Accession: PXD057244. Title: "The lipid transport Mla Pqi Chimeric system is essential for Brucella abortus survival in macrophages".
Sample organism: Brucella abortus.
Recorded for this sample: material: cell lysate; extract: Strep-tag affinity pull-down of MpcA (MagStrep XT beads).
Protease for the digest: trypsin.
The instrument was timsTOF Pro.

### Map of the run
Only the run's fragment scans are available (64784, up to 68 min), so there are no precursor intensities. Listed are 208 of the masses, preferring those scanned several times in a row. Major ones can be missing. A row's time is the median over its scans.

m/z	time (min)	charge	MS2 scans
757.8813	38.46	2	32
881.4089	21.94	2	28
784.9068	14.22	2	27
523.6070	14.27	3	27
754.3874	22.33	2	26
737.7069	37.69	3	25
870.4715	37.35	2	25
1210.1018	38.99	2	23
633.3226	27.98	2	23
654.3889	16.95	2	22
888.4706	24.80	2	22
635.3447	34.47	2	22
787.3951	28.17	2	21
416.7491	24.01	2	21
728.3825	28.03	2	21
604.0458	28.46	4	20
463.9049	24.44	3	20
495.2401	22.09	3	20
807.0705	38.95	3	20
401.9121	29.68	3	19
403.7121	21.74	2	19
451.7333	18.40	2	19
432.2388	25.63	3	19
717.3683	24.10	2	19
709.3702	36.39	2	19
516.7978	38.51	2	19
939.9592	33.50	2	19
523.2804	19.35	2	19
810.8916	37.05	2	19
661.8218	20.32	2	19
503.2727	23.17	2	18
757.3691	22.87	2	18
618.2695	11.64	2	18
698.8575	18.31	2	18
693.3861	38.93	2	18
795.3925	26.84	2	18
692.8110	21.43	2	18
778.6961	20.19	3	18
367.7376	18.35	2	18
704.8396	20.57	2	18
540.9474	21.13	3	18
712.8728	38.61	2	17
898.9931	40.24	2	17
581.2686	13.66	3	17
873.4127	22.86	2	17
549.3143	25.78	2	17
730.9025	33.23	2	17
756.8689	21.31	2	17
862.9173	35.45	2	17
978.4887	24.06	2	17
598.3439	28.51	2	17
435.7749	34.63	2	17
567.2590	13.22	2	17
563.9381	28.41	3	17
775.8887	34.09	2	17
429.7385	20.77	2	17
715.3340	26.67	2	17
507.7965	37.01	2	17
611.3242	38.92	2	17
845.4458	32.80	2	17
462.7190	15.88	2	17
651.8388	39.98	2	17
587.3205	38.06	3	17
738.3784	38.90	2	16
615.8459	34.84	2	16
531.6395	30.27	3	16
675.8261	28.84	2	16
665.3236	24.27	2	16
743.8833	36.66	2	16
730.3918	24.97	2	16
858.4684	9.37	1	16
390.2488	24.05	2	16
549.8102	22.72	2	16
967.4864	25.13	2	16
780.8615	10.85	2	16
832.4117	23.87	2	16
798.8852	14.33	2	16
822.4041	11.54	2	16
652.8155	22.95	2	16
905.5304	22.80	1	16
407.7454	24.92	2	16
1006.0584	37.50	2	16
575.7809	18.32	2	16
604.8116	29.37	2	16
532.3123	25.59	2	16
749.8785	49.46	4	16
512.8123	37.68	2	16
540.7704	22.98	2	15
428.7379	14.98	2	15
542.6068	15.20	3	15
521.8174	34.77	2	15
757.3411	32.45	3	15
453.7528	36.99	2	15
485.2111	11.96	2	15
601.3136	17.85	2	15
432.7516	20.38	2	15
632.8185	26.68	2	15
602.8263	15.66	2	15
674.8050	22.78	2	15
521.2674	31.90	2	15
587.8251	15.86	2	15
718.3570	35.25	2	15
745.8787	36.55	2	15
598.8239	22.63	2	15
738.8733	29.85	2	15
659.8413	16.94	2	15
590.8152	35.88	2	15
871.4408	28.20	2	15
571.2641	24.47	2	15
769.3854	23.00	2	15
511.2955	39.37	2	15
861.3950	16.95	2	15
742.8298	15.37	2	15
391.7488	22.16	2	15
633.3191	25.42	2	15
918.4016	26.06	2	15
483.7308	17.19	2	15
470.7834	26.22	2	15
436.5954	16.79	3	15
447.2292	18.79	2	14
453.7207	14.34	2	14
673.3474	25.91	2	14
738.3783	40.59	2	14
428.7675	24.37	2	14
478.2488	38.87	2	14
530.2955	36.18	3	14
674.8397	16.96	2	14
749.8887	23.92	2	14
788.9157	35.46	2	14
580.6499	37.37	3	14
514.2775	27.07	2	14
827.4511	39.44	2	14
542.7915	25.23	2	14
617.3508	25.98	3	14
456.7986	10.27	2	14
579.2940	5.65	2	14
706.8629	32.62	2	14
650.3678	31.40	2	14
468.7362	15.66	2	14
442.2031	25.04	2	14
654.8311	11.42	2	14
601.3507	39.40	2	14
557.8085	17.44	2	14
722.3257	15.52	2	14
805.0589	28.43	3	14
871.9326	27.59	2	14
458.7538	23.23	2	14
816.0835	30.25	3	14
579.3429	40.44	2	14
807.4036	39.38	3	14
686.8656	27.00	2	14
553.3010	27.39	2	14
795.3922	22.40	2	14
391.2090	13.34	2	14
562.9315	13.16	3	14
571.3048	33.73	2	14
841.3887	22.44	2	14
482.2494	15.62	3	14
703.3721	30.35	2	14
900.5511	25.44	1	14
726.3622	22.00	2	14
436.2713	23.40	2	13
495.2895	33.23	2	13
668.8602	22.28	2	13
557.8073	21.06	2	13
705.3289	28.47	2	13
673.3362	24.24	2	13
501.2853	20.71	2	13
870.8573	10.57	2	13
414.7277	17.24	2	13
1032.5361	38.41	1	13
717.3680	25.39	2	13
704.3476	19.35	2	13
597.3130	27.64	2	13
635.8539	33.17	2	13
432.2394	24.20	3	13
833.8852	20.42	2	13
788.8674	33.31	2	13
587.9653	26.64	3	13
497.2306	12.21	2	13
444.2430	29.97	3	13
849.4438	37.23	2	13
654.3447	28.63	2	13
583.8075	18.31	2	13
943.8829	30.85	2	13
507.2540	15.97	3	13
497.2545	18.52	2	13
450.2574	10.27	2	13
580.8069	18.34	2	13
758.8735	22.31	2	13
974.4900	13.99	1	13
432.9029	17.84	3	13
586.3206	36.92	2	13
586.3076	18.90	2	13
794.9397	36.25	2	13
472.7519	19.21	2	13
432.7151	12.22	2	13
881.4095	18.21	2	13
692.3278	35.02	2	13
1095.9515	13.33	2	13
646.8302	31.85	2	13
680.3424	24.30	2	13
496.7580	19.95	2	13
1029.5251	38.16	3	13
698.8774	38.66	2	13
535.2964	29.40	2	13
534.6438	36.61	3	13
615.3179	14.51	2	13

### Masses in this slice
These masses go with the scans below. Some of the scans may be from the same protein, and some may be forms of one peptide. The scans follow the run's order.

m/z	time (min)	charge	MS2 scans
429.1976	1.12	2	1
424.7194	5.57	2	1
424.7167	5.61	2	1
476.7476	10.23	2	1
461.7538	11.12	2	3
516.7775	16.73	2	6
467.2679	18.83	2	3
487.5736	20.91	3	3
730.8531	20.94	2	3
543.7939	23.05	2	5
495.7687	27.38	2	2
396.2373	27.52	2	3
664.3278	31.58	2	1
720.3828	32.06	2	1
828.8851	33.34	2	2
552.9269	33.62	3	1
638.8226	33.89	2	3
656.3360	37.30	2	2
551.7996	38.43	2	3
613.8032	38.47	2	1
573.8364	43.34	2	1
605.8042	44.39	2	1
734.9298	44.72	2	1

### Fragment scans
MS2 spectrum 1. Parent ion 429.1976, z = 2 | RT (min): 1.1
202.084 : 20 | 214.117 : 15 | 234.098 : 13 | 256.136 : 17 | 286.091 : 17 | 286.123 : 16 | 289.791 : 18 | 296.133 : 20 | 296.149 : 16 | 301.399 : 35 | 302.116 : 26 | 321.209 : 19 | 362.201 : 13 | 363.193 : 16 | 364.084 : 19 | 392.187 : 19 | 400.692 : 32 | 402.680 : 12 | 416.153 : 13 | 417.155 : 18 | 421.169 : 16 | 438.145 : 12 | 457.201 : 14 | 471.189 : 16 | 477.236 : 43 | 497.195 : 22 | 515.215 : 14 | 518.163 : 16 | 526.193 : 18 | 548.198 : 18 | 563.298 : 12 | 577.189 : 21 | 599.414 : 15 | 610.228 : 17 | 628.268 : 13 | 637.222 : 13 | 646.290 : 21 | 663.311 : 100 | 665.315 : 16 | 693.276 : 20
Peak annotations:
y3 362.201
y6(2+) 400.692
y4 477.236
b5 610.228
y5-NH3 646.290
y5 663.311
b6-H2O 693.276
Peptide matches:
* GHWDNTK, probability 0.99

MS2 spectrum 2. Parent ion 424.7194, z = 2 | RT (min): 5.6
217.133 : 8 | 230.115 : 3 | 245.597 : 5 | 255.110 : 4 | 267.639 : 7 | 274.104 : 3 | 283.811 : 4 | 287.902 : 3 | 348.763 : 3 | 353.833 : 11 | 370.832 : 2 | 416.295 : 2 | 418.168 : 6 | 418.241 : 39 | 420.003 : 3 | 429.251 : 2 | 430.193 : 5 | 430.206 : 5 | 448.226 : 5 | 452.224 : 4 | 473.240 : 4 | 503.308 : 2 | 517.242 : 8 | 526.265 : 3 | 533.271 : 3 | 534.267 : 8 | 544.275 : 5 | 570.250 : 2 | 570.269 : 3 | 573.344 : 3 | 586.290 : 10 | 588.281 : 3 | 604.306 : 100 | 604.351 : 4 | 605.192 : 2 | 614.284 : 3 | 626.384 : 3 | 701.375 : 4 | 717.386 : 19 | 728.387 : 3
Peak annotations:
a2 217.133
y3 418.241
ADKD internal 430.193
y4 533.271
y5-H2O 586.290
y5 604.306
y6 717.386
Peptide matches:
* MLADKDR, probability 0.98

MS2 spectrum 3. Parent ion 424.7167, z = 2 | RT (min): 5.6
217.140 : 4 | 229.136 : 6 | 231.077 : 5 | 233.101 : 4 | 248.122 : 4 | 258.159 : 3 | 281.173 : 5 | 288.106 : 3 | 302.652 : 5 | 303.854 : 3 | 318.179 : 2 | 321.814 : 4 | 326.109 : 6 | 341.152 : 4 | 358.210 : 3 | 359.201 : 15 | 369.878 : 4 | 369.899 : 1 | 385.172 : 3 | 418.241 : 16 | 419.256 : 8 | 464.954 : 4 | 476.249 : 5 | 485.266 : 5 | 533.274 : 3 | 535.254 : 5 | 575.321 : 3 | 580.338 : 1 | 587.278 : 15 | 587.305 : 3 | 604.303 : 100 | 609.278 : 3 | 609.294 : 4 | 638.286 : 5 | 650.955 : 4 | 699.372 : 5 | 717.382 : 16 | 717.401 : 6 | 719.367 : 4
The same precursor as scan 2 and at about the same time. Recurring here: scan 2's y3, y4, y5 and y6.
Peak annotations:
a2 217.140
y5(2+) 302.652
y6(2+) 359.201
y3 418.241
y4 533.274
y5-NH3 587.278
y5 604.303
y6-H2O 699.372
y6 717.382
Peptide matches:
* MLADKDR, probability 0.95

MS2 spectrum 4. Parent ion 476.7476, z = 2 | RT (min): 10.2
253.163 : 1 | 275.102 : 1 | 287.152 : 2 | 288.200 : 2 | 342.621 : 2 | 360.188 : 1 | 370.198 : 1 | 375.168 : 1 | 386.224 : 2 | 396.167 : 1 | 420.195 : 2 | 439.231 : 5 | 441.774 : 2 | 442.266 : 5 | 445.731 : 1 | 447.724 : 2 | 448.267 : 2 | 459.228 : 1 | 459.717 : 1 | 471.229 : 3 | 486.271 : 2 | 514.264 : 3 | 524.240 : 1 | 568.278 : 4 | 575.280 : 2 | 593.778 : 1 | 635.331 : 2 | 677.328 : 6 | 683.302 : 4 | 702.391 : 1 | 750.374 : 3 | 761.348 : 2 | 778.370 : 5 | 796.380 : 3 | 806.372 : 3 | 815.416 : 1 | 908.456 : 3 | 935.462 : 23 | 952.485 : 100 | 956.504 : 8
Peak annotations:
y3 439.231
a4 486.271
b4 514.264
y4 568.278
b5 677.328
y5 683.302
b6-NH3 761.348
b6 778.370
y6 796.380
p 952.485
Peptide matches:
* RIDEYTR, probability 0.99

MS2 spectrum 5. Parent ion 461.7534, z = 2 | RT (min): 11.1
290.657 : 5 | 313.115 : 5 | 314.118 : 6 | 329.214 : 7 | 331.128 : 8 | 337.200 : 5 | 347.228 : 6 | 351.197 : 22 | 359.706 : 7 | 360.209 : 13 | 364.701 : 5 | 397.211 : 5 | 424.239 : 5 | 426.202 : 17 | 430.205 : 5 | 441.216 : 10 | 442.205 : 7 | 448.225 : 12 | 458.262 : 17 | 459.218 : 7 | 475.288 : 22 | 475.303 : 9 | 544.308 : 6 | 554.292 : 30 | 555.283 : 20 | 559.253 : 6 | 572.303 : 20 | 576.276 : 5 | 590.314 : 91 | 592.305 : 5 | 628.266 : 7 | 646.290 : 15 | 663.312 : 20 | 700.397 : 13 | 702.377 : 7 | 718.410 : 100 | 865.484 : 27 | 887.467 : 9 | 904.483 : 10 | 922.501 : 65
Peak annotations:
DQS-H2O internal 313.115
y3-H2O 329.214
DQS internal 331.128
y3 347.228
y6-NH3(2+) 351.197
y6(2+) 359.706
y7-H2O(2+) 424.239
b4-H2O 430.205
b4 448.225
y4-NH3 458.262
KDQS internal 459.218
y4 475.288
b5-NH3 559.253
y5-H2O 572.303
b5 576.276
y5 590.314
b6-NH3 646.290
b6 663.312
y6-H2O 700.397
y6 718.410
y7 865.484
p 922.501
Peptide matches:
* GFKDQSLK, probability 0.99

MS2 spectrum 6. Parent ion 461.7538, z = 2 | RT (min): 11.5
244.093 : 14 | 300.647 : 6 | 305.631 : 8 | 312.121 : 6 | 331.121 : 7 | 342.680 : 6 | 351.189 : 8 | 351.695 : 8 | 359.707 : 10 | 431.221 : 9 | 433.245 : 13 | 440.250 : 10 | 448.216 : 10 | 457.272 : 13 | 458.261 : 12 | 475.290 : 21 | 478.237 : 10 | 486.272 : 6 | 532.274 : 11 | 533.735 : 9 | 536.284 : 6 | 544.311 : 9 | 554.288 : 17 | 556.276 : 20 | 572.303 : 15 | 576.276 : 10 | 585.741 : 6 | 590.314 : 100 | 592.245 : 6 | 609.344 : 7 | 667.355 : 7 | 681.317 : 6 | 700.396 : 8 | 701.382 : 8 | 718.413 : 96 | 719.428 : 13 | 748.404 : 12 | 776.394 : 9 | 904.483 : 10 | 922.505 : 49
The same precursor as scan 5 and at about the same time. Recurring here: that scan's b4, b5, y4, y5, y6 and y6(2+).
Peak annotations:
DQ internal 244.093
y6-NH3(2+) 351.189
y6(2+) 359.707
y7(2+) 433.245
b4 448.216
y4-H2O 457.272
y4-NH3 458.261
y4 475.290
y5-H2O 572.303
b5 576.276
y5 590.314
y6-H2O 700.396
y6-NH3 701.382
y6 718.413
b7 776.394
p 922.505
Peptide matches:
* GFKDQSLK, probability 0.99

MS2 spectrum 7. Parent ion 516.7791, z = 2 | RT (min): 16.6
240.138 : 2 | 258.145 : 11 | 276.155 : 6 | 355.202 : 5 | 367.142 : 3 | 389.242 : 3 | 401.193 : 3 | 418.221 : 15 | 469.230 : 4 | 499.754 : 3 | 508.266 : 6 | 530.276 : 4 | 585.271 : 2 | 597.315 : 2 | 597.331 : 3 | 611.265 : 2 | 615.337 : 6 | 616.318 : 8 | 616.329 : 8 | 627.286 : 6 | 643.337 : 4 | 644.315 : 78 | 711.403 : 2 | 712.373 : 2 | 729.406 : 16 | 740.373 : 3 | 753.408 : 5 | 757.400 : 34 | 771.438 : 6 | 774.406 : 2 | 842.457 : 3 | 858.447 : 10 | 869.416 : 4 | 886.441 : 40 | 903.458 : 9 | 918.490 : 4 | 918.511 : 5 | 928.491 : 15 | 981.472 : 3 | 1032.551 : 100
Peak annotations:
b4(2+) 258.145
y2 276.155
y3 389.242
b3-NH3 401.193
b3 418.221
PEIE internal 469.230
p-NH3(2+) 508.266
FRPE internal 530.276
y5-H2O 597.331
y5 615.337
a5 616.318
b5-NH3 627.286
b5 644.315
a6 729.406
b6-NH3 740.373
b6 757.400
y6 771.438
a7 858.447
b7-NH3 869.416
b7 886.441
y7 918.511
p 1032.551
Peptide matches:
* NFRPEIEK, probability 0.99

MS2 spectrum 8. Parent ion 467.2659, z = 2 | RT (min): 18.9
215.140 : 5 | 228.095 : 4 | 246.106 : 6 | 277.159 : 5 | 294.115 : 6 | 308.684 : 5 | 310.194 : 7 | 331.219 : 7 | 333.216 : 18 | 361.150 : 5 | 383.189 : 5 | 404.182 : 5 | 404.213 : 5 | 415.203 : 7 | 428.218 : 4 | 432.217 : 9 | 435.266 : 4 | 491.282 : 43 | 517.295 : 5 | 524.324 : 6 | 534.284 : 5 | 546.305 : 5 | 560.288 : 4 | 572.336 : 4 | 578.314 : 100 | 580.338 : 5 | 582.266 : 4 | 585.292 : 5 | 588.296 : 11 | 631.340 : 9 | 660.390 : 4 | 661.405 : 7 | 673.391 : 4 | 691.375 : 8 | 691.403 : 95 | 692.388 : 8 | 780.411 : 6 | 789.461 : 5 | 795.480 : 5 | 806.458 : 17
Peak annotations:
a2 215.140
y3 333.216
y5 491.282
y6 578.314
y7-H2O 673.391
y7 691.403
Peptide matches:
* EILSGTSVK, probability 0.99

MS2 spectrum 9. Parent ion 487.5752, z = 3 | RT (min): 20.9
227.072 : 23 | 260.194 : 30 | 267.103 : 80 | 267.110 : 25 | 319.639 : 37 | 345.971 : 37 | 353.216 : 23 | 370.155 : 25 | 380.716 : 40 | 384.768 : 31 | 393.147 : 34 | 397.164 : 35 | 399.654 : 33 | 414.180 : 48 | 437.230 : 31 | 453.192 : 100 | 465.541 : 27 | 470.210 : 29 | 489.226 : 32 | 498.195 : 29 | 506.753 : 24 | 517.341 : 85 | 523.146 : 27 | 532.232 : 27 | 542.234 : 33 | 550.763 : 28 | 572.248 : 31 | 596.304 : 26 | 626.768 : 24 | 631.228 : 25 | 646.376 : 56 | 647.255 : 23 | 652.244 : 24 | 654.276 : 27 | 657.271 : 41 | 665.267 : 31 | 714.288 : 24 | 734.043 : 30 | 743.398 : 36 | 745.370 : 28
Peak annotations:
y2 260.194
b2 267.110
y7(2+) 380.716
b7-NH3(2+) 399.654
b3 414.180
b4-H2O 453.192
y5 517.341
y6 646.376
y7-NH3 743.398
Peptide matches:
* EHFGETNETVGLK, probability 0.99

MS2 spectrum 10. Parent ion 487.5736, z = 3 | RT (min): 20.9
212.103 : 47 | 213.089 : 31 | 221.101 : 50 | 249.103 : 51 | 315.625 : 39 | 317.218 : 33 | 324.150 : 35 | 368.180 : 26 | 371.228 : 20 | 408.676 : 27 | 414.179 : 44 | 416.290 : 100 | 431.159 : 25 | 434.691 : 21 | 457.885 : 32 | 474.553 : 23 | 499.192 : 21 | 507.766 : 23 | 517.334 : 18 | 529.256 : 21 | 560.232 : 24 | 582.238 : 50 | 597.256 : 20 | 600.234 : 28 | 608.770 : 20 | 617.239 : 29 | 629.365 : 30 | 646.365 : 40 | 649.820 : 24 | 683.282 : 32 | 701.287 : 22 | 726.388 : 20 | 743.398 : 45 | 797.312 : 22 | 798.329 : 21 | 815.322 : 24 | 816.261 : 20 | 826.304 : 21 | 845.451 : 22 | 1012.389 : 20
The same precursor as scan 9 and at about the same time. Recurring here: that scan's b3, y5 and y6.
Peak annotations:
b2-H2O 249.103
y3 317.218
TVGL internal 371.228
b3 414.179
y4 416.290
y5 517.334
b5-H2O 582.238
b5 600.234
y6 646.365
b6-H2O 683.282
b6 701.287
y7-NH3 743.398
b7-H2O 797.312
b7 815.322
Peptide matches:
* EHFGETNETVGLK, probability 0.99

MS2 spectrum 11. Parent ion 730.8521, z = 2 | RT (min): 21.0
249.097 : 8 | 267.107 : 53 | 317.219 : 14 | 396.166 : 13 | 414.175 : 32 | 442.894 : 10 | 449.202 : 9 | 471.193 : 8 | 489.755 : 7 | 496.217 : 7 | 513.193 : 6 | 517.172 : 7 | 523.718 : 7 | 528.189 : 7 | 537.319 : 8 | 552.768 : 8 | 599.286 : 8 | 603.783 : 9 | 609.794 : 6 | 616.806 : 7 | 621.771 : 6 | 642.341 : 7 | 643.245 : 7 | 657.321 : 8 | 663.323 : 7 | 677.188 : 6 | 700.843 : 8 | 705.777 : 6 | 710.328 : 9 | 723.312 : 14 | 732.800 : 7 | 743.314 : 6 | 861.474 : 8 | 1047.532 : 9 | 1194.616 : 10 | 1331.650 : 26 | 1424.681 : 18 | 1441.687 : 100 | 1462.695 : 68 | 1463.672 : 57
Peak annotations:
b2-H2O 249.097
b2 267.107
y3 317.219
b3-H2O 396.166
b3 414.175
b4 471.193
y12-H2O(2+) 657.321
y8 861.474
y10 1047.532
y11 1194.616
y12 1331.650
Peptide matches:
* EHFGETNETVGLK, probability 0.99

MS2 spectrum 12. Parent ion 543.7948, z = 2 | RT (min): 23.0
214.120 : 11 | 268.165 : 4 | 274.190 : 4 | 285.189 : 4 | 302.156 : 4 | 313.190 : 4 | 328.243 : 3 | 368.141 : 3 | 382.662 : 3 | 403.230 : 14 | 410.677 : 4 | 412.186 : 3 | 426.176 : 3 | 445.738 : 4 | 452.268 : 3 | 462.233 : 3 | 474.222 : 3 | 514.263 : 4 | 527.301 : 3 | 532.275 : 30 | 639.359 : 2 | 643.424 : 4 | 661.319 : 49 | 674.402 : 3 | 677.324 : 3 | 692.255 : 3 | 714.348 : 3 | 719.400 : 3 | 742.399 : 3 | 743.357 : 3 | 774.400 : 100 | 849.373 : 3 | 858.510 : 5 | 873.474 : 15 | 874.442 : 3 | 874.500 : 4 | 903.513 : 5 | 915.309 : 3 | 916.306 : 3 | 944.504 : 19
Peak annotations:
b3 214.120
y2 274.190
b4 313.190
y3 403.230
y4-H2O 514.263
y4 532.275
y5 661.319
y6 774.400
y7 873.474
y8 944.504
Peptide matches:
* AAAVLEEEVR, probability 0.99

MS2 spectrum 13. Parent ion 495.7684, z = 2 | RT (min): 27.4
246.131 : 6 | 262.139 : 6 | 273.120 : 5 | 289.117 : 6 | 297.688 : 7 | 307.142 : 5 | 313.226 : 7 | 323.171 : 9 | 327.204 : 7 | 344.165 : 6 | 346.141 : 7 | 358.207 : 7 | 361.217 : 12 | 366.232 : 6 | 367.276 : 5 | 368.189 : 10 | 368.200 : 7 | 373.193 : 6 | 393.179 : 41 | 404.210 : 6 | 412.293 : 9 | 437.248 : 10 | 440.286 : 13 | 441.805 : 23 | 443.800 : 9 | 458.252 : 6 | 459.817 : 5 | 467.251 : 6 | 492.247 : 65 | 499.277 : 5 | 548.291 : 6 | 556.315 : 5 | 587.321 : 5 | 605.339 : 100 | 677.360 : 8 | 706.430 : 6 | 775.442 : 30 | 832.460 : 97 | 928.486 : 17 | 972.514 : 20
Peak annotations:
y2 262.139
b4 273.120
VMD internal 346.141
b5-H2O 368.189
y3 393.179
y9-H2O(2+) 458.252
y9(2+) 467.251
y4 492.247
y5-H2O 587.321
y5 605.339
y7 775.442
y8 832.460
Peptide matches:
* GTGGLIVMDK, probability 0.99

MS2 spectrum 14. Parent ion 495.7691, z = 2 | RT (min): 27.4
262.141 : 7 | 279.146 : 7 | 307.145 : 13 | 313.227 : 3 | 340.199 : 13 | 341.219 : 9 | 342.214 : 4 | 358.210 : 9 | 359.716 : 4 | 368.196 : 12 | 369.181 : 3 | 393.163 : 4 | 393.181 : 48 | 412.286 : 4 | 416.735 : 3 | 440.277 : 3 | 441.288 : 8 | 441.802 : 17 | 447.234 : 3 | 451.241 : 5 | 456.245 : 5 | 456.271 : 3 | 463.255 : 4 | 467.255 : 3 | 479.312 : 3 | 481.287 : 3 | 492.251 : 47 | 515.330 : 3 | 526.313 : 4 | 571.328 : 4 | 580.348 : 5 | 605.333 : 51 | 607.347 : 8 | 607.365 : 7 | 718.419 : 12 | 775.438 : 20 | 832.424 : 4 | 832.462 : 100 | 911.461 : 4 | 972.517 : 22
Same precursor as scan 13 and at about the same time. The peaks in common include that scan's y2, y3, y4, y5, y7, y8 and y9(2+).
Peak annotations:
y2 262.141
GGLI internal 341.219
y6(2+) 359.716
b5-H2O 368.196
y3 393.181
y8(2+) 416.735
y9(2+) 467.255
y4 492.251
b7-H2O 580.348
y5 605.333
y6 718.419
y7 775.438
y8 832.462
Peptide matches:
* GTGGLIVMDK, probability 0.99

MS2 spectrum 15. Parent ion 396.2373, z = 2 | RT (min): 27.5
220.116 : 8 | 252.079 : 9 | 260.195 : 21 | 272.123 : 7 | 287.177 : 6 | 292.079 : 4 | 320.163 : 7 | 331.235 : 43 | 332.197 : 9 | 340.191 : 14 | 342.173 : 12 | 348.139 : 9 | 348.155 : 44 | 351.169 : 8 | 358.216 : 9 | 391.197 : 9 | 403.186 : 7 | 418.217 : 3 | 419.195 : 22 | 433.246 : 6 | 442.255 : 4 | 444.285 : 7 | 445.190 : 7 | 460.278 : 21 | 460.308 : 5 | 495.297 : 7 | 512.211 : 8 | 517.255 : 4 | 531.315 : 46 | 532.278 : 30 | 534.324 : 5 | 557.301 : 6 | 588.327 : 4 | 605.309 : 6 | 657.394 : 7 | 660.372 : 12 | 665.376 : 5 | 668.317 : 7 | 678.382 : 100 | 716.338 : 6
Peak annotations:
y2 260.195
AEA internal 272.123
y3 331.235
b3 332.197
FAE internal 348.155
FAEA internal 419.195
y4 460.278
y5 531.315
b5 532.278
y6-H2O 660.372
y6 678.382
Peptide matches:
* LFAEALK, probability 0.99

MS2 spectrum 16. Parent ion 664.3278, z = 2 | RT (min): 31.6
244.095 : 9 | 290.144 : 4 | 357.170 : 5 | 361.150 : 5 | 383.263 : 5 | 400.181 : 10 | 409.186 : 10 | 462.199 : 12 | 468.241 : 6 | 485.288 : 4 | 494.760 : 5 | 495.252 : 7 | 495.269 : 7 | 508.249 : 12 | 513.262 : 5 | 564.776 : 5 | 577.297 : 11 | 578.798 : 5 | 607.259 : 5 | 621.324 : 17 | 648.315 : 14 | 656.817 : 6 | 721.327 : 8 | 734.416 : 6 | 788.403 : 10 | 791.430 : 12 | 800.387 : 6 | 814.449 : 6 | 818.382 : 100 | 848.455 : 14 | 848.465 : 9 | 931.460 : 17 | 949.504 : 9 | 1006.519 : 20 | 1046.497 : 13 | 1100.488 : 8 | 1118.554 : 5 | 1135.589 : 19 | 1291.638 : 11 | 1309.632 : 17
Peak annotations:
b4-H2O 361.150
GLIV internal 383.263
b5-H2O 462.199
y10-H2O(2+) 494.760
y10-NH3(2+) 495.252
y4 508.249
y11(2+) 577.297
y5 621.324
y6 734.416
y7 791.430
y8 848.455
y9 949.504
y10 1006.519
y11-H2O 1135.589
Peptide matches:
* SSFGTGGLIVM(ox)DK, probability 0.90

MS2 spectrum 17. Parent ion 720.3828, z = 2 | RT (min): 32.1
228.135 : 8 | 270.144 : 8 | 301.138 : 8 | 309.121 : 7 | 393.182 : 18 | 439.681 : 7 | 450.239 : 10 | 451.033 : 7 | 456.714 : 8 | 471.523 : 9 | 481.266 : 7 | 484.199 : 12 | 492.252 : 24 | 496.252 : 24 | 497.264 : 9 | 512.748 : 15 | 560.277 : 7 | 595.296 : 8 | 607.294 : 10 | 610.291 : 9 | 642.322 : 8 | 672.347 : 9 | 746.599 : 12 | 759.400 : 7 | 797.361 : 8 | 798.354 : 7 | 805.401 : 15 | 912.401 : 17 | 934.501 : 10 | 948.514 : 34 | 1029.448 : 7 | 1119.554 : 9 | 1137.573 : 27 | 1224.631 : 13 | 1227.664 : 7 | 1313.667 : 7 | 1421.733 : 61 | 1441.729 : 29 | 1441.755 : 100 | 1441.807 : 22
Peak annotations:
y3 393.182
b4 450.239
y4 492.252
b10 948.514
y12 1224.631
Peptide matches:
* KSSFGTGGLIVMDK, probability 0.90

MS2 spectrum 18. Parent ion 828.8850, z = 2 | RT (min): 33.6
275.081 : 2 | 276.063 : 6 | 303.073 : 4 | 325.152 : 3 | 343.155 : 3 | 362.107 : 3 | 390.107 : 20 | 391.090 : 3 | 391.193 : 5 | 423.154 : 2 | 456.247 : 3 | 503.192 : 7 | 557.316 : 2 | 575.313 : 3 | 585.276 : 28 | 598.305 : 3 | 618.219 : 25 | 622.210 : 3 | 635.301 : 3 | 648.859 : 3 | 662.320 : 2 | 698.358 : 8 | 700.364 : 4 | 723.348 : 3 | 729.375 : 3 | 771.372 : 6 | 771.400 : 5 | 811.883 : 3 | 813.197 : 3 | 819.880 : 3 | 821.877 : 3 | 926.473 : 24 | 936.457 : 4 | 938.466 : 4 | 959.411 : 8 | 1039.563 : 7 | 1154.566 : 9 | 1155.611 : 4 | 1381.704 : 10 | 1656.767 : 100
Peak annotations:
C(cam)N internal 275.081
b2 276.063
a3 362.107
b3 390.107
y3 391.193
NLDI internal 456.247
b4 503.192
y5 585.276
b5 618.219
y6 698.358
y13(2+) 771.372
p-H2O(2+) 819.880
y8 926.473
b8 959.411
y9 1039.563
y10 1154.566
y12 1381.704
p 1656.767
Peptide matches:
* DC(cam)NLDIVELGHSER, probability 0.99

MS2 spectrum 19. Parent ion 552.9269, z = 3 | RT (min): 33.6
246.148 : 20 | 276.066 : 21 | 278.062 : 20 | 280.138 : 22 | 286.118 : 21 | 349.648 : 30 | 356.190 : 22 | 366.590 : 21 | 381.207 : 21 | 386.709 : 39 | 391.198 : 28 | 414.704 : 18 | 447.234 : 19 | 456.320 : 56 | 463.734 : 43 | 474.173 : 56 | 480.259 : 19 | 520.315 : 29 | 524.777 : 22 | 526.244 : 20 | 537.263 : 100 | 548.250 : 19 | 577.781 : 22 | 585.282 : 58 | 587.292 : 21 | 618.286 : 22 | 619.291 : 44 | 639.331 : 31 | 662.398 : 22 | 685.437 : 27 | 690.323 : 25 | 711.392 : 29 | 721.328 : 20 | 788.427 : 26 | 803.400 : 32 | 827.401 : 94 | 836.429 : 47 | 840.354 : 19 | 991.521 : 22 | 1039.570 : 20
The same neutral mass as scan 18, at another charge and at about the same time. Recurring here: scan 18's b2, y3, y5 and y9.
Peak annotations:
b2 276.066
y3 391.198
y8(2+) 463.734
y5 585.282
y7 827.401
y9 1039.570
Peptide matches:
* DC(cam)NLDIVELGHSER, probability 0.90

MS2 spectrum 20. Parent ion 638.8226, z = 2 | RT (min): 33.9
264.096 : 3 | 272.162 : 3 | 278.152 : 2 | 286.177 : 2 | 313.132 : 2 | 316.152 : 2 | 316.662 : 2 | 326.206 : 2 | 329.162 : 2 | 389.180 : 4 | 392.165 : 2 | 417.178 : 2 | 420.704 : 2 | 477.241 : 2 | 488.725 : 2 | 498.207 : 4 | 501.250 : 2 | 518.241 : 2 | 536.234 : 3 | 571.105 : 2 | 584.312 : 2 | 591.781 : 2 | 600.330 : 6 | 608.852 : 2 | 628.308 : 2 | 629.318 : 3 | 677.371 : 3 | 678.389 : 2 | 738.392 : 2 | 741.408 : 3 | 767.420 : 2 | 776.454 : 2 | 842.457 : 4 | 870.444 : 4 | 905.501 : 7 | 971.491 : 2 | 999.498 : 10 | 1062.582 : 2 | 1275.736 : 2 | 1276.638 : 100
Peak annotations:
y2 278.152
b3 329.162
y3-H2O 389.180
b4-NH3 498.207
y4 536.234
b5 628.308
b6 741.408
b7 870.444
a8 971.491
b8 999.498
p 1276.638
Peptide matches:
* GRDWIIEEMK, probability 0.99

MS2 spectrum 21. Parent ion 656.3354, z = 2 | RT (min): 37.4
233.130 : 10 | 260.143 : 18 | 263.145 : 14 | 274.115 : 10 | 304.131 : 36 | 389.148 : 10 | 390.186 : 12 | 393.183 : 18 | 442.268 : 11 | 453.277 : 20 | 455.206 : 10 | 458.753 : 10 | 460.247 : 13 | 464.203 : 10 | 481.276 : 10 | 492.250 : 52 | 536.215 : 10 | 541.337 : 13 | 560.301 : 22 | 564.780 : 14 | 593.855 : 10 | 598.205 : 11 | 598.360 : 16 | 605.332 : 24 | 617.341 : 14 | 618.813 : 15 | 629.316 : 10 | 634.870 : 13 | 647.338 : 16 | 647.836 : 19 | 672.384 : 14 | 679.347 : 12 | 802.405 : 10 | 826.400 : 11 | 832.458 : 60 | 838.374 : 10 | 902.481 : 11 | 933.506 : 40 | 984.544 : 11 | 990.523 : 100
Against scan 16, the neutral mass is about 15.98 Da lighter. Shifted by that mass: scan 16's y5 to 605.332, y8 to 832.458, y9 to 933.506, y10 to 990.523.
Peak annotations:
b3-H2O 304.131
y3 393.183
y4 492.250
y11-H2O(2+) 560.301
y5 605.332
p-H2O(2+) 647.338
p-H2O(2+) iso1 647.836
b9-H2O 802.405
y8 832.458
y9 933.506
y10 990.523
Peptide matches:
* SSFGTGGLIVMDK, probability 0.99

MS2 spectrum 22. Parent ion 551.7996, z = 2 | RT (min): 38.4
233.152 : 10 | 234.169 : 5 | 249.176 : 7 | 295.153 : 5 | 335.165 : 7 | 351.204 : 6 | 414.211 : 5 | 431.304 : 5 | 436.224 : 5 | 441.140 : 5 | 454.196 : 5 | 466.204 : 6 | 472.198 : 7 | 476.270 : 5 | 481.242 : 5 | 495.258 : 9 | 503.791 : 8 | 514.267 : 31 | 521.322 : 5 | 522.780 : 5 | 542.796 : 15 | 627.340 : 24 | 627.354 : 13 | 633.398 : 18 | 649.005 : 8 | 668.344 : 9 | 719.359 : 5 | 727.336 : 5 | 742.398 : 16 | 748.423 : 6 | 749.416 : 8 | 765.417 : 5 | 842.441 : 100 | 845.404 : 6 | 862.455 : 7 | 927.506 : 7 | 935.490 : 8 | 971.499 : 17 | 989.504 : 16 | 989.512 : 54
Peak annotations:
y3 351.204
y8(2+) 495.258
y4 514.267
p-H2O(2+) 542.796
y5 627.354
y7 842.441
y8-H2O 971.499
y8 989.512
Peptide matches:
* IFTNIYGFK, probability 0.99

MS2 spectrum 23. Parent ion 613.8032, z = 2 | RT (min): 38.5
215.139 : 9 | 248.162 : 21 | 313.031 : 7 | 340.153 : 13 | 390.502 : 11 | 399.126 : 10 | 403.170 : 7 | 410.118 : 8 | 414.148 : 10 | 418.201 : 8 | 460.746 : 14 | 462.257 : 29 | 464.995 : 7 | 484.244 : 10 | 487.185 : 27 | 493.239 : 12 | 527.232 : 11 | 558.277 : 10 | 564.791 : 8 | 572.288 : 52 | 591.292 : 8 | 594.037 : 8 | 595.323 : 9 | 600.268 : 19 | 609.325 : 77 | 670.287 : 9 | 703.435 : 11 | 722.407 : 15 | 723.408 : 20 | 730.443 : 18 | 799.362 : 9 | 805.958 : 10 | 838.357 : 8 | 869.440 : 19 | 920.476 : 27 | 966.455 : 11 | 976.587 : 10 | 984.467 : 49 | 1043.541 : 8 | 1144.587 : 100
Peak annotations:
a2 215.139
y2 248.162
b3-H2O 340.153
y4 462.257
b4-H2O 487.185
b5-H2O 600.268
y5 609.325
y6 722.407
y7 869.440
y8-CH4SO 920.476
y8-H2O 966.455
y8 984.467
Peptide matches:
* EIDM(ox)LFDVTK, probability 0.99

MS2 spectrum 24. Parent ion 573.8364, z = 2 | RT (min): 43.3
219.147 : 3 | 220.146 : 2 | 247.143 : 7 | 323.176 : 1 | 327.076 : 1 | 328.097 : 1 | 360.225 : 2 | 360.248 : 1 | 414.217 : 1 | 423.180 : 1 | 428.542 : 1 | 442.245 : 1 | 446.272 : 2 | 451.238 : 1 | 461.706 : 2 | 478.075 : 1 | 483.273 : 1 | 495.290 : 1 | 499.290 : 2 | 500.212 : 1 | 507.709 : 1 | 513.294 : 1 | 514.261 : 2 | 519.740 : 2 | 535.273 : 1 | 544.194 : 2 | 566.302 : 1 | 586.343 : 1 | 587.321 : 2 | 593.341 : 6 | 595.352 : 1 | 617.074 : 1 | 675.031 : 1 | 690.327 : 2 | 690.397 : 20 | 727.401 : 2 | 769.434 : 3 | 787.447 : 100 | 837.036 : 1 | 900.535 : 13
Peak annotations:
a2 219.147
b2 247.143
b3 360.225
y4 446.272
y5 593.341
y6 690.397
y7-H2O 769.434
y7 787.447
y8 900.535
Peptide matches:
* FVIPPFTAVR, probability 0.99

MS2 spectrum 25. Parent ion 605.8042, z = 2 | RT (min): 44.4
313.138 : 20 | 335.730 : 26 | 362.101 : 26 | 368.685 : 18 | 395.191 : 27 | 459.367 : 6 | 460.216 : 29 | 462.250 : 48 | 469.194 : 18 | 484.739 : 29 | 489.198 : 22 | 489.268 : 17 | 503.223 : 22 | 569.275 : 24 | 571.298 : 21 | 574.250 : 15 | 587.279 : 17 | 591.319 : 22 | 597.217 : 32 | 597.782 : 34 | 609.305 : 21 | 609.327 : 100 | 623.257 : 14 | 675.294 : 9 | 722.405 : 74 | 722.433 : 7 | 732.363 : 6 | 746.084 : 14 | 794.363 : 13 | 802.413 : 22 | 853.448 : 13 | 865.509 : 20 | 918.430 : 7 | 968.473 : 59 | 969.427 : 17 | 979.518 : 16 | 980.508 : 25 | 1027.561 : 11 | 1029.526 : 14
Relative to scan 23, the neutral mass is about 16.00 Da lighter. Shared peaks include scan 23's y4, y5 and y6. Shifted by that mass: that scan's y7 to 853.448, y8 to 968.473.
Peak annotations:
y4 462.250
y8(2+) 484.739
b4 489.198
y5-H2O 591.319
y5 609.327
y6 722.405
y7 853.448
y8 968.473
Peptide matches:
* EIDMLFDVTK, probability 0.99

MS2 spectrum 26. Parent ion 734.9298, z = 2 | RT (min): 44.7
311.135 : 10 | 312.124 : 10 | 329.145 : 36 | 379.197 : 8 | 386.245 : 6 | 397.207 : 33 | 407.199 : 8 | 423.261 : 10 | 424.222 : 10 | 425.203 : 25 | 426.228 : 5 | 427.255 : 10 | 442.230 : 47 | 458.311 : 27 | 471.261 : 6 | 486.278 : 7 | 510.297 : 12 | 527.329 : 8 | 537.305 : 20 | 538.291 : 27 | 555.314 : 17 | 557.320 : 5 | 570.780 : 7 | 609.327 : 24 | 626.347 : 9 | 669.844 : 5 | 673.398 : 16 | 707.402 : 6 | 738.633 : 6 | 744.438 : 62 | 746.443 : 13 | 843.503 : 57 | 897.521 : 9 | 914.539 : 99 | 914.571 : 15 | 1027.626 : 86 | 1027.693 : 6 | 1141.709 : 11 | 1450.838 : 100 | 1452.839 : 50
Peak annotations:
b3-H2O 311.135
b3-NH3 312.124
b3 329.145
b4-H2O 424.222
b4-NH3 425.203
AEII internal 427.255
b4 442.230
y4 458.311
y5-H2O 527.329
b5-H2O 537.305
b5-NH3 538.291
b5 555.314
b6-NH3 609.327
b6 626.347
y6 673.398
b7-H2O 707.402
y7 744.438
y8 843.503
y9-NH3 897.521
y9 914.539
y10 1027.626
Peptide matches:
* QAEIIAVAQSVLAR, probability 0.99

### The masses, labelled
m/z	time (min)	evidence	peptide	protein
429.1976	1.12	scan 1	GHWDNTK	nuoF
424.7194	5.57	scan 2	MLADKDR	nuoF
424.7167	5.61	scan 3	MLADKDR	nuoF
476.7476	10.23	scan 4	RIDEYTR	nuoF
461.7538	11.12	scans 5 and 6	GFKDQSLK	nuoF
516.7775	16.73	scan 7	NFRPEIEK	nuoF
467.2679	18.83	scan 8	EILSGTSVK	eryH
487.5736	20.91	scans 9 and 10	EHFGETNETVGLK	eryH
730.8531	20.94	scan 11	EHFGETNETVGLK	eryH
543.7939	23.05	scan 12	AAAVLEEEVR	eryH
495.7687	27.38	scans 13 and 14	GTGGLIVMDK	nuoF
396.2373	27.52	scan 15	LFAEALK	eryH
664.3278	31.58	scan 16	SSFGTGGLIVM(ox)DK	nuoF
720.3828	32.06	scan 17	KSSFGTGGLIVMDK	nuoF
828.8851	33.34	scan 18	DC(cam)NLDIVELGHSER	eryH
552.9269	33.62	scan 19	DC(cam)NLDIVELGHSER	eryH
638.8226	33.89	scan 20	GRDWIIEEMK	nuoF
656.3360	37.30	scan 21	SSFGTGGLIVMDK	nuoF
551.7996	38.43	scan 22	IFTNIYGFK	nuoF
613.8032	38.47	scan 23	EIDM(ox)LFDVTK	nuoF
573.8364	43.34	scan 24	FVIPPFTAVR	eryH
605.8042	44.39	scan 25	EIDMLFDVTK	nuoF
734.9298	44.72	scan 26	QAEIIAVAQSVLAR	eryH

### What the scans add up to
- Scans 1, 2, 3, 4, 5, 6, 7, 13, 14, 16, 17, 20, 21, 22, 23 and 25: 11 peptides of NADH-quinone oxidoreductase subunit F (nuoF, Q57DU6). These scans cover residues 1-21, 27-33, 39-48, 312-325, 374-383 and 407-421 of its 435 residues.
- Scans 8, 9, 10, 11, 12, 15, 18, 19, 24 and 26: 7 peptides of L-erythrulose-1-phosphate isomerase (eryH, P0C119). These scans cover residues 21-27, 40-49, 53-61, 86-99, 101-113, 140-149 and 190-203 of its 256 residues.